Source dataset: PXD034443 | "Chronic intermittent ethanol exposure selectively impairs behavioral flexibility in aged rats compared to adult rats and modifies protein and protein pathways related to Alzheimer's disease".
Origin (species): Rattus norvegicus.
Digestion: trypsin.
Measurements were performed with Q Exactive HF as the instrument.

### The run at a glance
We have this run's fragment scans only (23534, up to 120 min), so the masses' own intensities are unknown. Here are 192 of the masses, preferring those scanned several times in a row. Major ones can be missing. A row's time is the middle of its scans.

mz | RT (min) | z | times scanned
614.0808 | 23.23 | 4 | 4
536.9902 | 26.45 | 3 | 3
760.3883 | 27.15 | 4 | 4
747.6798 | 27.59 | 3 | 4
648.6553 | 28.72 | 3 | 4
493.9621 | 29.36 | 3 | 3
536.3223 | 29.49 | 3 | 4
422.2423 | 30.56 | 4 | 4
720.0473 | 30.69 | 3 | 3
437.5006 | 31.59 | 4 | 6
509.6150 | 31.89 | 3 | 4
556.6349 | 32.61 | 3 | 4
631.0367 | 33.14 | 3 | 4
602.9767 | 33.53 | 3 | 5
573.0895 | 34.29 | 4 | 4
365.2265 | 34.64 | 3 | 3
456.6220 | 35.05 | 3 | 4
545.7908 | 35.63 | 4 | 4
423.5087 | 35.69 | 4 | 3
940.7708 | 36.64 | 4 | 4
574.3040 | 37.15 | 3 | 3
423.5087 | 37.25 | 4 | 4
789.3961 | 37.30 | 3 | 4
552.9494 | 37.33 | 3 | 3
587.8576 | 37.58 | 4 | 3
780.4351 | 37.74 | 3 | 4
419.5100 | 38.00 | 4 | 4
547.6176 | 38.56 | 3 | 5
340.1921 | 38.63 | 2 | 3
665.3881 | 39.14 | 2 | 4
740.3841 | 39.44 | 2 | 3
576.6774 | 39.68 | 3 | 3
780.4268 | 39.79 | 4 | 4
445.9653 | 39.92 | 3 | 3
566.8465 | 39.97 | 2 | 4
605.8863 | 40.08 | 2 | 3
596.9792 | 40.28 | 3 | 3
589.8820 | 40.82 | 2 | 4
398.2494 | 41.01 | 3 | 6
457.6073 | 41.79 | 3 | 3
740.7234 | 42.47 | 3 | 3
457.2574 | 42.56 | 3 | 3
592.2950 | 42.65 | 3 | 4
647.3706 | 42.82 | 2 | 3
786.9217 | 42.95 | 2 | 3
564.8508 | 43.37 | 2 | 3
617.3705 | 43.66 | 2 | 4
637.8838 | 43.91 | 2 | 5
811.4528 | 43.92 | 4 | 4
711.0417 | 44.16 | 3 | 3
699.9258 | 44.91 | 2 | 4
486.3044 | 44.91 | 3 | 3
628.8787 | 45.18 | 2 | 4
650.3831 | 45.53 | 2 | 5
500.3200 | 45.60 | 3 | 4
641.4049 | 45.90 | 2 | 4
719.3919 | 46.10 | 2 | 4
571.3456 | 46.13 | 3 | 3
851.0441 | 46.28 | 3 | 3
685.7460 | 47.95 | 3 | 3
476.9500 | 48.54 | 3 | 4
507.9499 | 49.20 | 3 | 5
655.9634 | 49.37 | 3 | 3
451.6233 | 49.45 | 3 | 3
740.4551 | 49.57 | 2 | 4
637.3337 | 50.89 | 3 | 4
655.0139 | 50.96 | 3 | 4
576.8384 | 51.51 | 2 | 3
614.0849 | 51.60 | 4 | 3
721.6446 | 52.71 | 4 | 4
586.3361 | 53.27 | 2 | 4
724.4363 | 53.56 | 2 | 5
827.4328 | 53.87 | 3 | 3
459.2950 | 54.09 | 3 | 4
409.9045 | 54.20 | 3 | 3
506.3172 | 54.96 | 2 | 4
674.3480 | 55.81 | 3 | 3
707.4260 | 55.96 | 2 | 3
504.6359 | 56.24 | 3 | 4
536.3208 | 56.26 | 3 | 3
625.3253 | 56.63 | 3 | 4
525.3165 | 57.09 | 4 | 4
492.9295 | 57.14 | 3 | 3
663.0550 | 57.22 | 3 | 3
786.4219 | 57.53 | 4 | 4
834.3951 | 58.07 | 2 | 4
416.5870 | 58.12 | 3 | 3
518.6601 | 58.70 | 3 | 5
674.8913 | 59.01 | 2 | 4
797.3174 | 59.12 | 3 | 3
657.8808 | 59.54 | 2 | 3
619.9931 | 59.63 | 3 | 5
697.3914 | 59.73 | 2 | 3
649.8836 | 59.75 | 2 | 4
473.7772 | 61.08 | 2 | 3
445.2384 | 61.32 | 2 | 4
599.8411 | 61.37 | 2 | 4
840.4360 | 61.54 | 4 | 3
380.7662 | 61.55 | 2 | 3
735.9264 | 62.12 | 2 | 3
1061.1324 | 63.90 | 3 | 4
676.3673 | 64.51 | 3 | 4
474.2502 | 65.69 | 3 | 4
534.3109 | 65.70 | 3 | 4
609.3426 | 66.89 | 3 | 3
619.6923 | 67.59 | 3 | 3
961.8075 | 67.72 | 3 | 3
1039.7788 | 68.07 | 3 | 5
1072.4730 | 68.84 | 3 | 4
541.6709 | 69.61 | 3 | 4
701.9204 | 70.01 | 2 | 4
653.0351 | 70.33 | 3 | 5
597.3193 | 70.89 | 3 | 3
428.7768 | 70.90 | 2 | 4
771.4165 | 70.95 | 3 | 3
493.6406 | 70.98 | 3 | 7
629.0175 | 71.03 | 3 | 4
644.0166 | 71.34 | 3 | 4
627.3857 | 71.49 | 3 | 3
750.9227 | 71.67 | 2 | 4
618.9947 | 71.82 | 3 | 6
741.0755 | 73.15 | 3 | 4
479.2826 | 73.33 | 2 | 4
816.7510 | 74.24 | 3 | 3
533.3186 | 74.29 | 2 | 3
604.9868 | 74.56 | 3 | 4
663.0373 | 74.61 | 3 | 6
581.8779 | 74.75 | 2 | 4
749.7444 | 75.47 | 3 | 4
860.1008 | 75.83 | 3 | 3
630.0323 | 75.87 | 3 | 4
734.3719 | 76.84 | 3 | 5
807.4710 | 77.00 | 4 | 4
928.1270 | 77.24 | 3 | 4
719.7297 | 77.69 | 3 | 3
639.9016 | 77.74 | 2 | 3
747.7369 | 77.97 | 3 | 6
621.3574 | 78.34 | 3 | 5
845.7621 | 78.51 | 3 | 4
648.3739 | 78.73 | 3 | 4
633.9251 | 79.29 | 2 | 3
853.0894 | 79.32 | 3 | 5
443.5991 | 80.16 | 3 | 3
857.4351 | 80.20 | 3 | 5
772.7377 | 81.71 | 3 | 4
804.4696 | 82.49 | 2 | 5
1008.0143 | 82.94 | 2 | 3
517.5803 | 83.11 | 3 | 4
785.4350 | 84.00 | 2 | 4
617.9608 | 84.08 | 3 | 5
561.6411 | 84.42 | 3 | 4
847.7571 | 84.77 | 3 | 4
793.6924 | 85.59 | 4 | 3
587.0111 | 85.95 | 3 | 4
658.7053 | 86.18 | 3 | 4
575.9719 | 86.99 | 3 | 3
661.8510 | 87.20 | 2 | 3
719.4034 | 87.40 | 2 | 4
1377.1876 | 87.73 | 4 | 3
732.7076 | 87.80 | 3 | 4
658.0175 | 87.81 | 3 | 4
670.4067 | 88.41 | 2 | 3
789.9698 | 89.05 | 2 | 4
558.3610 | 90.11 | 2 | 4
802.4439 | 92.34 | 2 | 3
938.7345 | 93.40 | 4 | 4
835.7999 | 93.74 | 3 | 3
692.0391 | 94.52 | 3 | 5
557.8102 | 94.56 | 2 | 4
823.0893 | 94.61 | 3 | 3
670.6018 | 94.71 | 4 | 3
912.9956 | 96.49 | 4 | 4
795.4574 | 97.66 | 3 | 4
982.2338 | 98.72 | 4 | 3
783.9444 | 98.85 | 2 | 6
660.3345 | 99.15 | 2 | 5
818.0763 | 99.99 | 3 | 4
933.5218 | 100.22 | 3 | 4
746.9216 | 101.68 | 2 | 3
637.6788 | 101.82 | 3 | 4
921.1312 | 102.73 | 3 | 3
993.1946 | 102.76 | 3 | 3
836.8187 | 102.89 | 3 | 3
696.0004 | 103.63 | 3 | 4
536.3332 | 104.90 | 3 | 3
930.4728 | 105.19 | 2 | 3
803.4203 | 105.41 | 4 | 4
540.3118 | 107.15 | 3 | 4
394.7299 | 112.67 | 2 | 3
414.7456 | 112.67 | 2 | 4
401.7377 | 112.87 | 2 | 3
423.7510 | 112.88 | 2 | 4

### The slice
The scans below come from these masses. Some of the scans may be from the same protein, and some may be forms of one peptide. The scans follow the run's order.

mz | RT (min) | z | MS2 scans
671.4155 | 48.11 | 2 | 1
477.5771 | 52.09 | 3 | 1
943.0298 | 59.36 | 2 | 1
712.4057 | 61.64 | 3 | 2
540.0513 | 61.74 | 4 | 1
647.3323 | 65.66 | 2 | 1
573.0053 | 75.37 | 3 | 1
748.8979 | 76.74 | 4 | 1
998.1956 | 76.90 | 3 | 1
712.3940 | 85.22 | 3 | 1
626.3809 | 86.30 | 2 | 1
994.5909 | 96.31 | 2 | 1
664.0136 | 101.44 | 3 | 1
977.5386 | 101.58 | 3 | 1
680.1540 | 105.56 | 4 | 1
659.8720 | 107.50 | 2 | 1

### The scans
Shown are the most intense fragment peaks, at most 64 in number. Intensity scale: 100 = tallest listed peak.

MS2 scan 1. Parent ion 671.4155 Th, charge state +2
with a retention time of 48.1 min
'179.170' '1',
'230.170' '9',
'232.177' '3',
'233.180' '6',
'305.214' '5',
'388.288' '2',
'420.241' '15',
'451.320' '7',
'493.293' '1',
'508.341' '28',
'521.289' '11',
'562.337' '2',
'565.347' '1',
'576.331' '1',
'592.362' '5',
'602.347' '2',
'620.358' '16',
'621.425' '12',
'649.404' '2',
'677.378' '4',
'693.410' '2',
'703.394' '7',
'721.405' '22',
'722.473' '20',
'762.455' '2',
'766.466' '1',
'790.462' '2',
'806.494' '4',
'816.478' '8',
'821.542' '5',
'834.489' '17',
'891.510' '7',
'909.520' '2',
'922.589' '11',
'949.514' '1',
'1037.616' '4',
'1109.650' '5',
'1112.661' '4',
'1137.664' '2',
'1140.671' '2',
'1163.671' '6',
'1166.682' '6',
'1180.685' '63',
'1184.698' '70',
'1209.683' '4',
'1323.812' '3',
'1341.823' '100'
First choice: [TMTpro]-DTVTIGK[TMTpro]
Certainty: near certain, 99%
Protein: Dmx-like 2 (Dmxl2, A0A8I5ZMW1)
Interpreted peaks:
mz,ion
305.214,tag ion
420.241,b1+
451.320,y1+
493.293,a2+
508.341,y2+
521.289,b2+
592.362,a3+
602.347,b3-H2O+
620.358,b3+
621.425,y3+
693.410,a4+
703.394,b4-H2O+
721.405,b4+
722.473,y4+
806.494,a5+
816.478,b5-H2O+
821.542,y5+
834.489,b5+
891.510,b6+
922.589,y6+
1341.823,precursor+

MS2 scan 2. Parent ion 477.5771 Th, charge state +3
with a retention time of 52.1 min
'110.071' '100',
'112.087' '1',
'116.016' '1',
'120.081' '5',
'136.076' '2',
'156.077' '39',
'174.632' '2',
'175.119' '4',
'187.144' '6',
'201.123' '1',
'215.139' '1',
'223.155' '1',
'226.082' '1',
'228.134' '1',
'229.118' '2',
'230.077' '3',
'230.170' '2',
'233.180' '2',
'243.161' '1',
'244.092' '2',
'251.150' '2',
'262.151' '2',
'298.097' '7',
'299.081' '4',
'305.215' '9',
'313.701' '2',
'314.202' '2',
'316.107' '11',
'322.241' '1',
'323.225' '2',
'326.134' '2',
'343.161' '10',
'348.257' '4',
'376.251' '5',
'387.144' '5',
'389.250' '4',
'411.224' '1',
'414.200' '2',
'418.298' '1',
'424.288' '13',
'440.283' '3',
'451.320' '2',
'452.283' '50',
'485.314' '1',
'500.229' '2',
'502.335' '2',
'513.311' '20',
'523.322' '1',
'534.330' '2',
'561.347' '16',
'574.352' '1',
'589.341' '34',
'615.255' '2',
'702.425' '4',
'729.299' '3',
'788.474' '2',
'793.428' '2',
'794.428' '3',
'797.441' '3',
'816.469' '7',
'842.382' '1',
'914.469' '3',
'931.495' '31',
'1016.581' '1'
First choice: [TMTpro]-FHLNDLAC[Carbamidomethyl]H
Certainty: near certain, 99%
Protein: Dmx-like 2 (Dmxl2, A0A8I5ZMW1)
Interpreted peaks:
mz,ion
110.071,Imm-H
120.081,Imm-F
156.077,y1+
201.123,int(DL-CO)
223.155,int(HL-CO)
228.134,int(LN)
229.118,int(DL)
230.077,int(ND)
251.150,int(HL)
298.097,y2-H2O+
305.215,tag ion
316.107,y2+
343.161,int(LND)
387.144,y3+
414.200,int(NDLA)
424.288,a1+
452.283,b1+
500.229,y4+
561.347,a2+
589.341,b2+
615.255,y5+
702.425,b3+
729.299,y6+
788.474,a4+
816.469,b4+
842.382,y7+
914.469,b5-NH3+
931.495,b5+

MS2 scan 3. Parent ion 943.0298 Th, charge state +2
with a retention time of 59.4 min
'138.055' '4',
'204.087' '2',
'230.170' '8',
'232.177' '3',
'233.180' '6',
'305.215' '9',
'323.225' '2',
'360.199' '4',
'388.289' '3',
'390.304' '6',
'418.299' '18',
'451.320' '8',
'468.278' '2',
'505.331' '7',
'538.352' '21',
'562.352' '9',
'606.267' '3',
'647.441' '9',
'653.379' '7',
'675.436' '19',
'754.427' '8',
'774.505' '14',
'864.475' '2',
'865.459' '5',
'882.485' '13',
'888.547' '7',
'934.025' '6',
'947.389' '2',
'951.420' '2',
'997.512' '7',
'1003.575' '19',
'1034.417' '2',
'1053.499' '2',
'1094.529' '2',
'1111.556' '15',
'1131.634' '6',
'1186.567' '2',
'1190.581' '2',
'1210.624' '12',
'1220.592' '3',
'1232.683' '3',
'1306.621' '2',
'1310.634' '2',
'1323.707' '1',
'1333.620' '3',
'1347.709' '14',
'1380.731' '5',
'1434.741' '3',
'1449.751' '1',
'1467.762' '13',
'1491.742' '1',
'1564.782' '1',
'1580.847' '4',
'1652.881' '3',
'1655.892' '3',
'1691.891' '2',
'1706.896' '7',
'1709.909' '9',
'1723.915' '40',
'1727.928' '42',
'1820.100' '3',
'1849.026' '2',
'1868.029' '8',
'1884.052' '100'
First choice: [TMTpro]-LSGIVNDQTN[Deamidated]SK[TMTpro]
Certainty: near certain, 99%
Protein: Dmx-like 2 (Dmxl2, A0A8I5ZMW1)
Interpreted peaks:
mz,ion
305.215,tag ion
390.304,a1+
418.299,b1+
451.320,y1+
505.331,b2+
538.352,y2+
562.352,b3+
647.441,a4+
653.379,y3+
675.436,b4+
754.427,y4+
774.505,b5+
864.475,y5-H2O+
865.459,y5-NH3+
882.485,y5+
888.547,b6+
934.025,precursor-H2O++
997.512,y6+
1003.575,b7+
1094.529,y7-NH3+
1111.556,y7+
1131.634,b8+
1210.624,y8+
1232.683,b9+
1323.707,y9+
1347.709,b10+
1380.731,y10+
1434.741,b11+
1449.751,y11-H2O+
1467.762,y11+

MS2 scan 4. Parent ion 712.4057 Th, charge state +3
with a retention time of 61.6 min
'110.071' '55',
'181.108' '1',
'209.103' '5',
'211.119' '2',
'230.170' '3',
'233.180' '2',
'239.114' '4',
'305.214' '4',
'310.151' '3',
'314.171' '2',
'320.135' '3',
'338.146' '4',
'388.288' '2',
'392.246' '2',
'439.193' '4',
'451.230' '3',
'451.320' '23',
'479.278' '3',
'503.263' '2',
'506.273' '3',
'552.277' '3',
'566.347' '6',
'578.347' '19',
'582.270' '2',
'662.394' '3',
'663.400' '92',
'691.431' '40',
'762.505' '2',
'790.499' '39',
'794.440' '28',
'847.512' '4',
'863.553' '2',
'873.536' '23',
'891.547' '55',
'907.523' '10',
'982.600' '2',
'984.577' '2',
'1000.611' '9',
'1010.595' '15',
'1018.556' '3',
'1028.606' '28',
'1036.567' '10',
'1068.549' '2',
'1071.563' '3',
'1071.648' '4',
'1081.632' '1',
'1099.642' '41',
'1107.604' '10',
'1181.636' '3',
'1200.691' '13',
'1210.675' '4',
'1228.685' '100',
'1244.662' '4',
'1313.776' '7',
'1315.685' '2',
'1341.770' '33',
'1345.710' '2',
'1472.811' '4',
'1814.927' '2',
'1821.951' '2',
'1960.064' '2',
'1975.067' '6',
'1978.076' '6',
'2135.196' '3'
First choice: [TMTpro]-SSVLVTHAELMPDK[TMTpro]
Certainty: near certain, 99%
Protein: Dmx-like 2 (Dmxl2, A0A8I5ZMW1)
Interpreted peaks:
mz,ion
110.071,Imm-H
181.108,int(HA-CO)
209.103,int(HA)
211.119,int(TH-CO)
239.114,int(TH)
305.214,tag ion
310.151,int(THA)
314.171,int(AEL)
320.135,int(HAE-H2O)
338.146,int(HAE)
392.246,b1+
439.193,int(THAE)
451.230,int(HAEL)
451.320,y1+
479.278,b2+
566.347,y2+
578.347,b3+
663.400,y3+
691.431,b4+
762.505,a5+
790.499,b5+
794.440,y4+
863.553,a6+
873.536,b6-H2O+
891.547,b6+
907.523,y5+
1000.611,a7+
1010.595,b7-H2O+
1018.556,y6-H2O+
1028.606,b7+
1036.567,y6+
1071.648,a8+
1081.632,b8-H2O+
1099.642,b8+
1107.604,y7+
1200.691,a9+
1210.675,b9-H2O+
1228.685,b9+
1244.662,y8+
1313.776,a10+
1341.770,b10+
1345.710,y9+
1472.811,b11+
2135.196,precursor+

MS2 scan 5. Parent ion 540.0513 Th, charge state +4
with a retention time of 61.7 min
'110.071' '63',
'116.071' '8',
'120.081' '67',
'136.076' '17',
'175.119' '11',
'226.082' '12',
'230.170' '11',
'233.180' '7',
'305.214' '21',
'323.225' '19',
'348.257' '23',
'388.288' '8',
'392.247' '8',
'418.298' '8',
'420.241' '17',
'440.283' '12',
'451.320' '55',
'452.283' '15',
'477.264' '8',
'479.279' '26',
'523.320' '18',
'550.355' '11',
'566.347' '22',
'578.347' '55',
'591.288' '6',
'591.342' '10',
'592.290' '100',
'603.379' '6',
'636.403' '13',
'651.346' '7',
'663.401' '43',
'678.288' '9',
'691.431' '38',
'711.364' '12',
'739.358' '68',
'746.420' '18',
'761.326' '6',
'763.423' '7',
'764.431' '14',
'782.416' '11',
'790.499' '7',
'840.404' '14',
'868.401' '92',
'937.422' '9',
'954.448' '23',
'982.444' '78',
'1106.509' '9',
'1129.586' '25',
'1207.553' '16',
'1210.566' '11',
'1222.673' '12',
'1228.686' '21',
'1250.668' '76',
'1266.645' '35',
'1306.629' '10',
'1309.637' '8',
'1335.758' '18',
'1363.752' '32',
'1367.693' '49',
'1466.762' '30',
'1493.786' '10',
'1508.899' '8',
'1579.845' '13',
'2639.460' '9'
Compared with scan 4, the neutral mass is about 21.98 Da heavier. The peaks in common include scan 4's b1+, b2+, b3+, b4+, b5+, y1+, y2+ and y3+. Moved by the same mass: scan 4's b9+ to 1250.668, b10+ to 1363.752, y7+ to 1129.586, y8+ to 1266.645, y9+ to 1367.693.
First choice: [TMTpro]-SSVLVTHAELMPDK[TMTpro] and a sodium ion in place of a proton (+21.982 Da), position not fixed by the fragments
Certainty: very likely, 90%
Protein: Dmx-like 2 (Dmxl2, A0A8I5ZMW1)
Interpreted peaks:
mz,ion
110.071,Imm-H
305.214,tag ion
392.247,b1+
451.320,y1+
479.279,b2+
550.355,a3+
566.347,y2+
578.347,b3+
663.401,y3+
691.431,b4+
790.499,b5+
1129.586,y7+
1222.673,a9+
1250.668,b9+
1266.645,y8+
1335.758,a10+
1363.752,b10+
1367.693,y9+
1466.762,y10+
1579.845,y11+

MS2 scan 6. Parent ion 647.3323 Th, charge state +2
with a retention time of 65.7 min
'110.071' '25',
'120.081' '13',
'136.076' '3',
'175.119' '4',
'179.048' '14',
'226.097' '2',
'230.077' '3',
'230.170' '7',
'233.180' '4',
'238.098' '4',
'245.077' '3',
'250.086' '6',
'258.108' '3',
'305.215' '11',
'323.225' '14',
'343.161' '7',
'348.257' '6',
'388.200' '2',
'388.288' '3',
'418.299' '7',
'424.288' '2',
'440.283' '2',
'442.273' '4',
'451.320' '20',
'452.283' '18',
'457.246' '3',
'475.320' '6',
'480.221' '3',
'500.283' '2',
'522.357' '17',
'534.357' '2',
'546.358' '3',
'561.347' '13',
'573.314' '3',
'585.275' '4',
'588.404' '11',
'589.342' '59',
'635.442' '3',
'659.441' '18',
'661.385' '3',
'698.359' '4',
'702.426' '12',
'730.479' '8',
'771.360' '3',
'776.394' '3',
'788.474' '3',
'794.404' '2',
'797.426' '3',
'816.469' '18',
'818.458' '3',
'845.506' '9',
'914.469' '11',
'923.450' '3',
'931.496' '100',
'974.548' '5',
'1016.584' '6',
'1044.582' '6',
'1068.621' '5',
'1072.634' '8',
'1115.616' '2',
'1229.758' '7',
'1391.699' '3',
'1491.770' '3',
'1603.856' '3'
Compared with scan 2, the neutral mass is about 137.06 Da lighter. Recurring here: scan 2's b1+, b2+, b3+, b4+ and b5+. Shifted by that mass: scan 2's y2+ to 179.048 (y1+ here), y3+ to 250.086 (y2+ here).
First choice: [TMTpro]-FHLNDLAC[Carbamidomethyl]
Certainty: near certain, 99%
Protein: Dmx-like 2 (Dmxl2, A0A8I5ZMW1)
Interpreted peaks:
mz,ion
110.071,Imm-H
120.081,Imm-F
179.048,y1+
230.077,int(ND)
250.086,y2+
305.215,tag ion
343.161,int(LND)
424.288,a1+
452.283,b1+
457.246,b5-H2O++
480.221,int(HLND)
561.347,a2+
589.342,b2+
702.426,b3+
788.474,a4+
816.469,b4+
914.469,b5-NH3+
931.496,b5+
1016.584,a6+
1044.582,b6+
1115.616,b7+

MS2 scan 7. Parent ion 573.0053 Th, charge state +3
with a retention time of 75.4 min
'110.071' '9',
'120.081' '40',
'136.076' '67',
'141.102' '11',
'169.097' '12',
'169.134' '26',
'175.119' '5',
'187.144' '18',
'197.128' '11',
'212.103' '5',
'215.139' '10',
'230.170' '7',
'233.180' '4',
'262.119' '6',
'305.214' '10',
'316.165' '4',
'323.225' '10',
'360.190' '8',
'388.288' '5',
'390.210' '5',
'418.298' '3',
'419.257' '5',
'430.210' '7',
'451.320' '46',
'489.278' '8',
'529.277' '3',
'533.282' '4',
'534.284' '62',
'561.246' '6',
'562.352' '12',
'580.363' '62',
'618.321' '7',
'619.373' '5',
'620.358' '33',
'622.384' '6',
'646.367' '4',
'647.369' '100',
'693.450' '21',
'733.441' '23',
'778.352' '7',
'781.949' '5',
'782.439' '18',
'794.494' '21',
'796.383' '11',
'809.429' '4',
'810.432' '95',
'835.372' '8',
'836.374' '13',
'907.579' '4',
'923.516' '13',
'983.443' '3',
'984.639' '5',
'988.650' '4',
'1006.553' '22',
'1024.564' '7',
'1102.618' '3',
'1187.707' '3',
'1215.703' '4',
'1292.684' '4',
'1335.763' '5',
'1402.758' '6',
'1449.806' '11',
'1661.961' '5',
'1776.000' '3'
First choice: [TMTpro]-NDLYLTLEK[TMTpro]
Certainty: near certain, 99%
Protein: Dedicator of cyto-kinesis 3 (Dock3, F1M4N6)
Interpreted peaks:
mz,ion
136.076,Imm-Y
187.144,int(LT-CO)
197.128,int(LT-H2O)
215.139,int(LT)
305.214,tag ion
419.257,b1+
451.320,y1+
534.284,b2+
562.352,y2-H2O+
580.363,y2+
619.373,a3+
647.369,b3+
693.450,y3+
782.439,a4+
794.494,y4+
810.432,b4+
907.579,y5+
923.516,b5+
1006.553,b6-H2O+
1024.564,b6+

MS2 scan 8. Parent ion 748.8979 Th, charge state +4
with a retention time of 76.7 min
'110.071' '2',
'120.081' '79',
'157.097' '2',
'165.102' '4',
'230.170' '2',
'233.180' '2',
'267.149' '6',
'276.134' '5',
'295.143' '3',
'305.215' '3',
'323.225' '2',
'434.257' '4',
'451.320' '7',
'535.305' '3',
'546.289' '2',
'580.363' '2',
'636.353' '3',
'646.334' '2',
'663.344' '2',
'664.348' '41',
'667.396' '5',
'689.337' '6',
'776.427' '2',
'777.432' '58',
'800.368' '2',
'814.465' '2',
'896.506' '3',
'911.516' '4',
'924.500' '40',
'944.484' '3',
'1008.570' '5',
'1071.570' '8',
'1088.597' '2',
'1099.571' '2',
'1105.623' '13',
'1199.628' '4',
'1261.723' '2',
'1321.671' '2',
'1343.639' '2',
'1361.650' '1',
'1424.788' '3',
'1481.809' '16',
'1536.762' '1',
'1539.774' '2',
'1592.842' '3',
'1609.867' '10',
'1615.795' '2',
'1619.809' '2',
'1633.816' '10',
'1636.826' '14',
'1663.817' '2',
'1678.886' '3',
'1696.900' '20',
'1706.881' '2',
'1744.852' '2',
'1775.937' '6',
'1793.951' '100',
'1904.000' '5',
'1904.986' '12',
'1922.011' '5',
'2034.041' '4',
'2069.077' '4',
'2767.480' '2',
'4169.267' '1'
First choice: [TMTpro]-ETEIFFQPSQGYRPPPFSEK[TMTpro]
Certainty: near certain, 99%
Protein: Dmx-like 2 (Dmxl2, A0A8I5ZMW1)
Interpreted peaks:
mz,ion
120.081,Imm-F
267.149,int(FF-CO)
276.134,int(FQ)
295.143,int(FF)
305.215,tag ion
434.257,b1+
451.320,y1+
535.305,b2+
580.363,y2+
636.353,a3+
646.334,b3-H2O+
664.348,b3+
667.396,y3+
689.337,int(PSQGYR)
777.432,b4+
814.465,y4+
896.506,a5+
911.516,y5+
924.500,b5+
944.484,b13++
1008.570,y6+
1071.570,b6+
1088.597,y7-NH3+
1099.571,y16-H2O++
1105.623,y7+
1199.628,b7+
1261.723,y8+
1424.788,y9+
1481.809,y10+
1592.842,y11-NH3+
1609.867,y11+
1678.886,y12-H2O+
1696.900,y12+
1775.937,y13-H2O+
1793.951,y13+
1904.000,y14-H2O+
1904.986,y14-NH3+
1922.011,y14+
2069.077,y15+

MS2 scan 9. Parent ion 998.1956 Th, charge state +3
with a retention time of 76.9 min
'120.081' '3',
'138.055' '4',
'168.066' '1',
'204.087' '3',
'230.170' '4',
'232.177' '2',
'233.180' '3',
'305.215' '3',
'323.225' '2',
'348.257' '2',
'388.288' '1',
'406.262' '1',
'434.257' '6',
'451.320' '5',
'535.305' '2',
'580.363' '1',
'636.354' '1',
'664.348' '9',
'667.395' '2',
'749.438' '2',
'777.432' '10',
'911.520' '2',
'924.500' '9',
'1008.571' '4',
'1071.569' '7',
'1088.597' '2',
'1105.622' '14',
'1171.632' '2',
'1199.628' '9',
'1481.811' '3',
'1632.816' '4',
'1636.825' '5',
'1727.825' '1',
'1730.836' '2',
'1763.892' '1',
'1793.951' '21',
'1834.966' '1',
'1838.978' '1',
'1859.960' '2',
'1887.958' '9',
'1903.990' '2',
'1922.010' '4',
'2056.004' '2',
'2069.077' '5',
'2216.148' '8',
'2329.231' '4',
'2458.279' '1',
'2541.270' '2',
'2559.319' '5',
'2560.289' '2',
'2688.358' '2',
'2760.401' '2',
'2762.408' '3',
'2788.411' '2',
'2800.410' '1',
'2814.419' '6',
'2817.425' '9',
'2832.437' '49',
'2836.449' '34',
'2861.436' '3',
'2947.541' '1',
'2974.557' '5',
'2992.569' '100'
The same neutral mass as scan 8, in a different charge state and at about the same time. The peaks in common include that scan's y3+, y5+, y6+, y7+, y10+, y13+, y14+ and y15+.
First choice: [TMTpro]-ETEIFFQPSQGYRPPPFSEK[TMTpro]
Certainty: near certain, 99%
Protein: Dmx-like 2 (Dmxl2, A0A8I5ZMW1)
Interpreted peaks:
mz,ion
120.081,Imm-F
305.215,tag ion
406.262,a1+
434.257,b1+
451.320,y1+
535.305,b2+
580.363,y2+
636.354,a3+
664.348,b3+
667.395,y3+
749.438,a4+
777.432,b4+
911.520,y5+
924.500,b5+
1008.571,y6+
1071.569,b6+
1088.597,y7-NH3+
1105.622,y7+
1171.632,a7+
1199.628,b7+
1481.811,y10+
1793.951,y13+
1859.960,a13+
1887.958,b13+
1903.990,y14-H2O+
1922.010,y14+
2069.077,y15+
2216.148,y16+
2329.231,y17+
2458.279,y18+
2559.319,y19+
2992.569,precursor+

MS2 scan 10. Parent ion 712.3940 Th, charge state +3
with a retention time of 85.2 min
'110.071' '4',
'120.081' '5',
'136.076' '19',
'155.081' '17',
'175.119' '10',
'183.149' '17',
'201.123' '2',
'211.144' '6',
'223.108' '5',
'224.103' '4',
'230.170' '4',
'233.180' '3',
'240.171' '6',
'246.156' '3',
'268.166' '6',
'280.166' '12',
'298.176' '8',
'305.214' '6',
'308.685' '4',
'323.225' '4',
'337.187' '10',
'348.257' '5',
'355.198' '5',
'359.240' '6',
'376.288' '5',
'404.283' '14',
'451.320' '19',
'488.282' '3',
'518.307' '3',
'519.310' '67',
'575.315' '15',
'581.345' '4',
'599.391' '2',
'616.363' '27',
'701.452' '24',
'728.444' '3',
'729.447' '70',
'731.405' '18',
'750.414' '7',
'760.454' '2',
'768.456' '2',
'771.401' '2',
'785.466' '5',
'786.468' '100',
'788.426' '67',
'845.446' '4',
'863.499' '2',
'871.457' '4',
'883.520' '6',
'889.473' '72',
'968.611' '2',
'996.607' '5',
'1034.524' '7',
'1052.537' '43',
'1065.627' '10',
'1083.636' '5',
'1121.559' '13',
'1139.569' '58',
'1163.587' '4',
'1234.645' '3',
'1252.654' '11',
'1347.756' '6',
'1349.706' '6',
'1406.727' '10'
First choice: [TMTpro]-VDPIGPLSYTGGVSELAR
Certainty: near certain, 99%
Protein: Dmx-like 2 (Dmxl2, A0A8I5ZMW1)
Interpreted peaks:
mz,ion
136.076,Imm-Y
155.081,int(GP)
175.119,y1+
183.149,int(PI-CO)
201.123,int(LS)
211.144,int(PI)
246.156,y2+
268.166,int(PIG)
280.166,int(PLS-H2O)
298.176,int(PLS)
305.214,tag ion
355.198,int(GPLS)
359.240,y3+
376.288,a1+
404.283,b1+
488.282,y4+
519.310,b2+
575.315,y5+
616.363,b3+
701.452,a4+
729.447,b4+
731.405,y7+
768.456,b5-H2O+
771.401,y8-NH3+
786.468,b5+
788.426,y8+
871.457,y9-H2O+
883.520,b6+
889.473,y9+
968.611,a7+
996.607,b7+
1034.524,y10-H2O+
1052.537,y10+
1065.627,b8-H2O+
1083.636,b8+
1121.559,y11-H2O+
1139.569,y11+
1234.645,y12-H2O+
1252.654,y12+
1347.756,b10+
1349.706,y13+
1406.727,y14+

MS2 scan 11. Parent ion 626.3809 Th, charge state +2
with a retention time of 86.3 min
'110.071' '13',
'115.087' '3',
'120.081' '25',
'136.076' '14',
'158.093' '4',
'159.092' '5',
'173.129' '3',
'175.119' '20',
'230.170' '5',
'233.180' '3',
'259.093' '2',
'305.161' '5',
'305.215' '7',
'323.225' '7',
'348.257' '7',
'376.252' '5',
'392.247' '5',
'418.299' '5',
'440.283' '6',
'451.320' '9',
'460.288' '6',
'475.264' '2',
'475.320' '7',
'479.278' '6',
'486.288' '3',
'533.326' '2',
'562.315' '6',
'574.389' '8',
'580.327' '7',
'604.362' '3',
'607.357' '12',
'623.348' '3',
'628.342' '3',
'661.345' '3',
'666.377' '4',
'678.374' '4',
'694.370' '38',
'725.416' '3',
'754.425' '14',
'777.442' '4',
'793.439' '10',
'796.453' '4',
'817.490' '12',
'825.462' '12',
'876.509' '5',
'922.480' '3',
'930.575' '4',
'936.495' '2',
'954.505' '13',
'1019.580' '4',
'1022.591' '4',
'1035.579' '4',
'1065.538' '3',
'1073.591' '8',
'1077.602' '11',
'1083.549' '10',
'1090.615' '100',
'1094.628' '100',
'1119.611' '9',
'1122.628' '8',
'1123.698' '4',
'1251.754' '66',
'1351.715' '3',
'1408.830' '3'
First choice: [TMTpro]-AVVWGLFR
Certainty: near certain, 99%
Protein: Dmx-like 2 (Dmxl2, A0A8I5ZMW1)
Interpreted peaks:
mz,ion
120.081,Imm-F
158.093,y1-NH3+
159.092,Imm-W
175.119,y1+
305.161,y2-NH3+
305.215,tag ion
348.257,a1+
376.252,b1+
475.264,y4-NH3+
475.320,b2+
574.389,b3+
661.345,y5-NH3+
678.374,y5+
777.442,y6+
817.490,b5+
876.509,y7+
930.575,b6+
1251.754,precursor+

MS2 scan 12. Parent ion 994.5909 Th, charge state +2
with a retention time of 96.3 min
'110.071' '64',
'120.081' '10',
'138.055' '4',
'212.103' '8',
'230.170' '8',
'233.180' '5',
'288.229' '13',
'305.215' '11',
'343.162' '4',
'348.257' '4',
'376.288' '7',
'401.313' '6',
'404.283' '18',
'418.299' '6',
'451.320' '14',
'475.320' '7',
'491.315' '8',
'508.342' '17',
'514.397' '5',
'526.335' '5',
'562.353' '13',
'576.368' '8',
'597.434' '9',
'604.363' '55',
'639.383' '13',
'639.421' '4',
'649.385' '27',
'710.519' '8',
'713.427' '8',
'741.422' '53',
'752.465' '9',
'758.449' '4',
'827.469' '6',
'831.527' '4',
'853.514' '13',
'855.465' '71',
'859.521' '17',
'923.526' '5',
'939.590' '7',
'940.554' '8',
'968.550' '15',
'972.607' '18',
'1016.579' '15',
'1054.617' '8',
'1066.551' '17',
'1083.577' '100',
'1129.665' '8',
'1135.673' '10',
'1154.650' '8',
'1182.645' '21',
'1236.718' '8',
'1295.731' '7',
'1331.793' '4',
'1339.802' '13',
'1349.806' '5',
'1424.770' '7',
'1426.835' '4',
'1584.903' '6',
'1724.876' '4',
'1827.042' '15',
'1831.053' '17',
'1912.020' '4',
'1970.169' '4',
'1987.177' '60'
First choice: [TMTpro]-VSASPLLYTLMGK[TMTpro]
Certainty: near certain, 99%
Protein: Transferrin receptor protein 1 (Tfrc, Q99376)
Interpreted peaks:
mz,ion
305.215,tag ion
343.162,int(SASP)
376.288,a1+
404.283,b1+
451.320,y1+
491.315,b2+
508.342,y2+
562.353,b3+
639.383,y3+
649.385,b4+
752.465,y4+
831.527,a6+
853.514,y5+
859.521,b6+
972.607,b7+
1016.579,y6+
1129.665,y7+
1135.673,b8+
1236.718,b9+
1331.793,b10-H2O+
1339.802,y9+
1349.806,b10+
1426.835,y10+
1584.903,y12+

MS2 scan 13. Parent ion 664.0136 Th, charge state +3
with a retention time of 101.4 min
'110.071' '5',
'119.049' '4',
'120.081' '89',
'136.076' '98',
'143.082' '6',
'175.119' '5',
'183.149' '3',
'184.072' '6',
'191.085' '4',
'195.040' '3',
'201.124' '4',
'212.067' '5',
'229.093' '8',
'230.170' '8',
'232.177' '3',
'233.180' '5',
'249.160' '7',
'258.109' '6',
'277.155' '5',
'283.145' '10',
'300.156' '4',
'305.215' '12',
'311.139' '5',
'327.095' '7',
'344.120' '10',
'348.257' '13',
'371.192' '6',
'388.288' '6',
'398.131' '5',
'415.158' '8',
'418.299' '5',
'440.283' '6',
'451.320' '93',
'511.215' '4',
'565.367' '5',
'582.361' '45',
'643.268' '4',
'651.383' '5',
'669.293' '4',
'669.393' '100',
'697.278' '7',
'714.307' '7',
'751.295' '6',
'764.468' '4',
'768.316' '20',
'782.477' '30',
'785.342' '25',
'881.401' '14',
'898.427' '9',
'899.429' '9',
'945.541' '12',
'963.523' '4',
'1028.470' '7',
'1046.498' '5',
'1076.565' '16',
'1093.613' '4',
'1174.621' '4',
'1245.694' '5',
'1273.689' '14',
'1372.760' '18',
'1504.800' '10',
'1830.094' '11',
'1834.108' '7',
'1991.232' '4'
First choice: NNDALDAALFYLSMK[TMTpro]
Certainty: near certain, 99%
Protein: Dmx-like 2 (Dmxl2, A0A8I5ZMW1)
Interpreted peaks:
mz,ion
120.081,Imm-F
136.076,Imm-Y
143.082,int(AA)
201.124,int(LS)
212.067,b2-NH3+
229.093,b2+
249.160,int(YL-CO)
258.109,int(DAA)
277.155,int(YL)
283.145,int(FY-CO)
300.156,int(DAL)
305.215,tag ion
311.139,int(FY)
327.095,b3-NH3+
344.120,b3+
371.192,int(ALDA)
398.131,b4-NH3+
415.158,b4+
451.320,y1+
511.215,b5-NH3+
582.361,y2+
643.268,b6+
651.383,y3-H2O+
669.393,y3+
697.278,b7-NH3+
714.307,b7+
764.468,y4-H2O+
768.316,b8-NH3+
782.477,y4+
785.342,b8+
881.401,b9-NH3+
898.427,b9+
899.429,b9+ iso1
945.541,y5+
1028.470,b10-NH3+

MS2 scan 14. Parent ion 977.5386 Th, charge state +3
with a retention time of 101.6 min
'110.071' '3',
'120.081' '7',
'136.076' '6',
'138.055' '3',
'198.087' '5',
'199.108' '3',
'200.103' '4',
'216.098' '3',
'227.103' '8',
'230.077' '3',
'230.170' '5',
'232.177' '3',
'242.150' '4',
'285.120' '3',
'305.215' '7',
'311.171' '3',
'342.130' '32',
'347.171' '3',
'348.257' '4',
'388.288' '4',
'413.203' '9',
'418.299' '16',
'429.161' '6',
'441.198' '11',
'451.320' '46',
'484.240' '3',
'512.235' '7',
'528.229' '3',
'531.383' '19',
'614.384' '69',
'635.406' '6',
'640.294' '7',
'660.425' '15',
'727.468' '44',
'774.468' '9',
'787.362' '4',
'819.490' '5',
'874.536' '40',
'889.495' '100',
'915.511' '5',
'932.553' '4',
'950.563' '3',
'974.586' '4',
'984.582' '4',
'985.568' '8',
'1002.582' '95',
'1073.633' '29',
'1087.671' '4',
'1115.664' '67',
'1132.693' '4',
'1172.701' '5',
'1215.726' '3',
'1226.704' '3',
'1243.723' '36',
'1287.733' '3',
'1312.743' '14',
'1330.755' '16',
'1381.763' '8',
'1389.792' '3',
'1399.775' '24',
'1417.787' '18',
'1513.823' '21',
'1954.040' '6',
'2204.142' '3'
First choice: [TMTpro]-LIENDLLQSSPEDVAQFLYK[TMTpro]
Certainty: near certain, 99%
Protein: Cytohesin-3 (Cyth3, P97696)
Interpreted peaks:
mz,ion
120.081,Imm-F
136.076,Imm-Y
198.087,int(QS-H2O)
199.108,int(PE-CO)
200.103,int(AQ)
216.098,int(QS)
227.103,int(PE)
230.077,int(ND)
242.150,int(LQ)
305.215,tag ion
342.130,int(PED)
347.171,int(AQF)
418.299,b1+
429.161,int(SPED)
441.198,int(PEDV)
451.320,y1+
512.235,int(PEDVA)
531.383,b2+
614.384,y2+
640.294,int(PEDVAQ)
660.425,b3+
727.468,y3+
774.468,b4+
874.536,y4+
889.495,b5+
974.586,a6+
1002.582,b6+
1073.633,y6+
1087.671,a7+
1115.664,b7+
1172.701,y7+
1215.726,a8+
1226.704,b8-NH3+
1243.723,b8+
1287.733,y8+
1312.743,b9-H2O+
1330.755,b9+
1389.792,a10+
1399.775,b10-H2O+
1417.787,b10+
1513.823,y10+
2204.142,b17+

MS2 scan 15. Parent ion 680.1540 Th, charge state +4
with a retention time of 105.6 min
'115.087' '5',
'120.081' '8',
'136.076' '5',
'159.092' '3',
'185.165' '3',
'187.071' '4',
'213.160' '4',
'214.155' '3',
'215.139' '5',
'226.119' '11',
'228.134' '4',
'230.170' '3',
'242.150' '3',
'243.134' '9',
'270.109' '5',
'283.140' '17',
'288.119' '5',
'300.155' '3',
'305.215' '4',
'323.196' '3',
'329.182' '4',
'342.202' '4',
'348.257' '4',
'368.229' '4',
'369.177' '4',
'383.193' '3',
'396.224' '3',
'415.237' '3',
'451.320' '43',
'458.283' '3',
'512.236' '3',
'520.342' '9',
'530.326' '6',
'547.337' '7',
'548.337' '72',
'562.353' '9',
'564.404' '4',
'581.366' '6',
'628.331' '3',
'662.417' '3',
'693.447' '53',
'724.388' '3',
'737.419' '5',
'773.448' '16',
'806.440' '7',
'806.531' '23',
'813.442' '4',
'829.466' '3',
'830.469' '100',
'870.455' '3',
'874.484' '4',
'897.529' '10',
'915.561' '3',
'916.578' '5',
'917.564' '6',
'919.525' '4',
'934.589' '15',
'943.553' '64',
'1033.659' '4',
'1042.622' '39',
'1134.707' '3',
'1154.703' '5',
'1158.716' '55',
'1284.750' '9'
First choice: [TMTpro]-GSVPQGLVLEIGETVQILEK[TMTpro]
Certainty: near certain, 99%
Protein: Dedicator of cyto-kinesis 3 (Dock3, F1M4N6)
Interpreted peaks:
mz,ion
185.165,int(LV-CO)
187.071,int(GE)
213.160,int(LV)
214.155,int(QI-CO)
215.139,int(LE-CO)
226.119,int(PQ)
228.134,int(VQ)
242.150,int(QI)
243.134,int(LE)
270.109,int(GET-H2O)
283.140,int(PQG)
288.119,int(GET)
300.155,int(EIG)
305.215,tag ion
329.182,int(TVQ)
342.202,int(VLE)
396.224,int(PQGL)
451.320,y1+
520.342,a3+
530.326,b3-H2O+
548.337,b3+
562.353,y2-H2O+
693.447,y3+
773.448,b5+
806.531,y4+
813.442,b6-NH3+
830.469,b6+
915.561,a7+
916.578,y5-H2O+
917.564,y5-NH3+
934.589,y5+
943.553,b7+
1033.659,y6+
1042.622,b8+
1134.707,y7+
1284.750,b10+

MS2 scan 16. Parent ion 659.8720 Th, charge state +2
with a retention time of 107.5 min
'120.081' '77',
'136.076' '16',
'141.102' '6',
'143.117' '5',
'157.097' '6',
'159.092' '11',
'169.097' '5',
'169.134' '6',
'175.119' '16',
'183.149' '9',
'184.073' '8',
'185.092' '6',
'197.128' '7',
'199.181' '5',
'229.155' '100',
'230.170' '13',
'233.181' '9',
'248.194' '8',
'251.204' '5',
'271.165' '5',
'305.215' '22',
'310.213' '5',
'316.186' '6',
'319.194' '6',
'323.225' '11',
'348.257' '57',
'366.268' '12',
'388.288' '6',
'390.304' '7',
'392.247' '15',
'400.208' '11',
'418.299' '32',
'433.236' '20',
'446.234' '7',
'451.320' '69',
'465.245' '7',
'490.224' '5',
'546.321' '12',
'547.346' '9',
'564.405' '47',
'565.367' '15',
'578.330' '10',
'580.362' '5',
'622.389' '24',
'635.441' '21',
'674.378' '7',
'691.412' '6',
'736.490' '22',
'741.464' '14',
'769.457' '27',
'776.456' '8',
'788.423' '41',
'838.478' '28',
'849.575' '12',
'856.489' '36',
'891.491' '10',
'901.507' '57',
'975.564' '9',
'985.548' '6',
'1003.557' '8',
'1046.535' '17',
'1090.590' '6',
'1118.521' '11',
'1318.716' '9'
First choice: [TMTpro]-LFGFSFSPL
Certainty: near certain, 99%
Protein: Dedicator of cyto-kinesis 3 (Dock3, F1M4N6)
Interpreted peaks:
mz,ion
120.081,Imm-F
229.155,y2+
305.215,tag ion
316.186,y3+
390.304,a1+
418.299,b1+
565.367,b2+
622.389,b3+
741.464,a4+
769.457,b4+
838.478,b5-H2O+
856.489,b5+
975.564,a6+
985.548,b6-H2O+
1003.557,b6+
1090.590,b7+

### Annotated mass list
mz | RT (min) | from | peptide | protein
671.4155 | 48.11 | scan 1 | [TMTpro]-DTVTIGK[TMTpro] | Dmxl2
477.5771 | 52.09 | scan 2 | [TMTpro]-FHLNDLAC[Carbamidomethyl]H | Dmxl2
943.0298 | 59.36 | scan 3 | [TMTpro]-LSGIVNDQTN[Deamidated]SK[TMTpro] | Dmxl2
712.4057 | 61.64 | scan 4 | [TMTpro]-SSVLVTHAELMPDK[TMTpro] | Dmxl2
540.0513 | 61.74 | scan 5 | [TMTpro]-SSVLVTHAELMPDK[TMTpro] with a sodium ion in place of a proton (+21.982 Da); the site is not settled | Dmxl2
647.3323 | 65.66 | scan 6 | [TMTpro]-FHLNDLAC[Carbamidomethyl] | Dmxl2
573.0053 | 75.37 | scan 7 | [TMTpro]-NDLYLTLEK[TMTpro] | Dock3
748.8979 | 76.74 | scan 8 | [TMTpro]-ETEIFFQPSQGYRPPPFSEK[TMTpro] | Dmxl2
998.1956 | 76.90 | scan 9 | [TMTpro]-ETEIFFQPSQGYRPPPFSEK[TMTpro] | Dmxl2
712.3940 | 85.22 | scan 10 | [TMTpro]-VDPIGPLSYTGGVSELAR | Dmxl2
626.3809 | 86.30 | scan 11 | [TMTpro]-AVVWGLFR | Dmxl2
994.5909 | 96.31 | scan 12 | [TMTpro]-VSASPLLYTLMGK[TMTpro] | Tfrc
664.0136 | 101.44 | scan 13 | NNDALDAALFYLSMK[TMTpro] | Dmxl2
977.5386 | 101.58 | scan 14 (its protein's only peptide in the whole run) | [TMTpro]-LIENDLLQSSPEDVAQFLYK[TMTpro] | Cyth3 (rests on one peptide)
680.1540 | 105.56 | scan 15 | [TMTpro]-GSVPQGLVLEIGETVQILEK[TMTpro] | Dock3
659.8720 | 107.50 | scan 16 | [TMTpro]-LFGFSFSPL | Dock3

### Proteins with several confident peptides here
- Scans 1, 2, 3, 4, 5, 6, 8, 9, 10, 11 and 13: 9 peptides of Dmx-like 2 (Dmxl2, A0A8I5ZMW1). These scans cover residues 325-338, 651-659, 730-747, 874-893, 1199-1210, 1409-1415, 1661-1675 and 1678-1685 of its 3035 residues.
- Scans 7, 15 and 16: 3 peptides of Dedicator of cyto-kinesis 3 (Dock3, F1M4N6). These scans cover residues 19-38, 422-430 and 522-530 of its 2071 residues.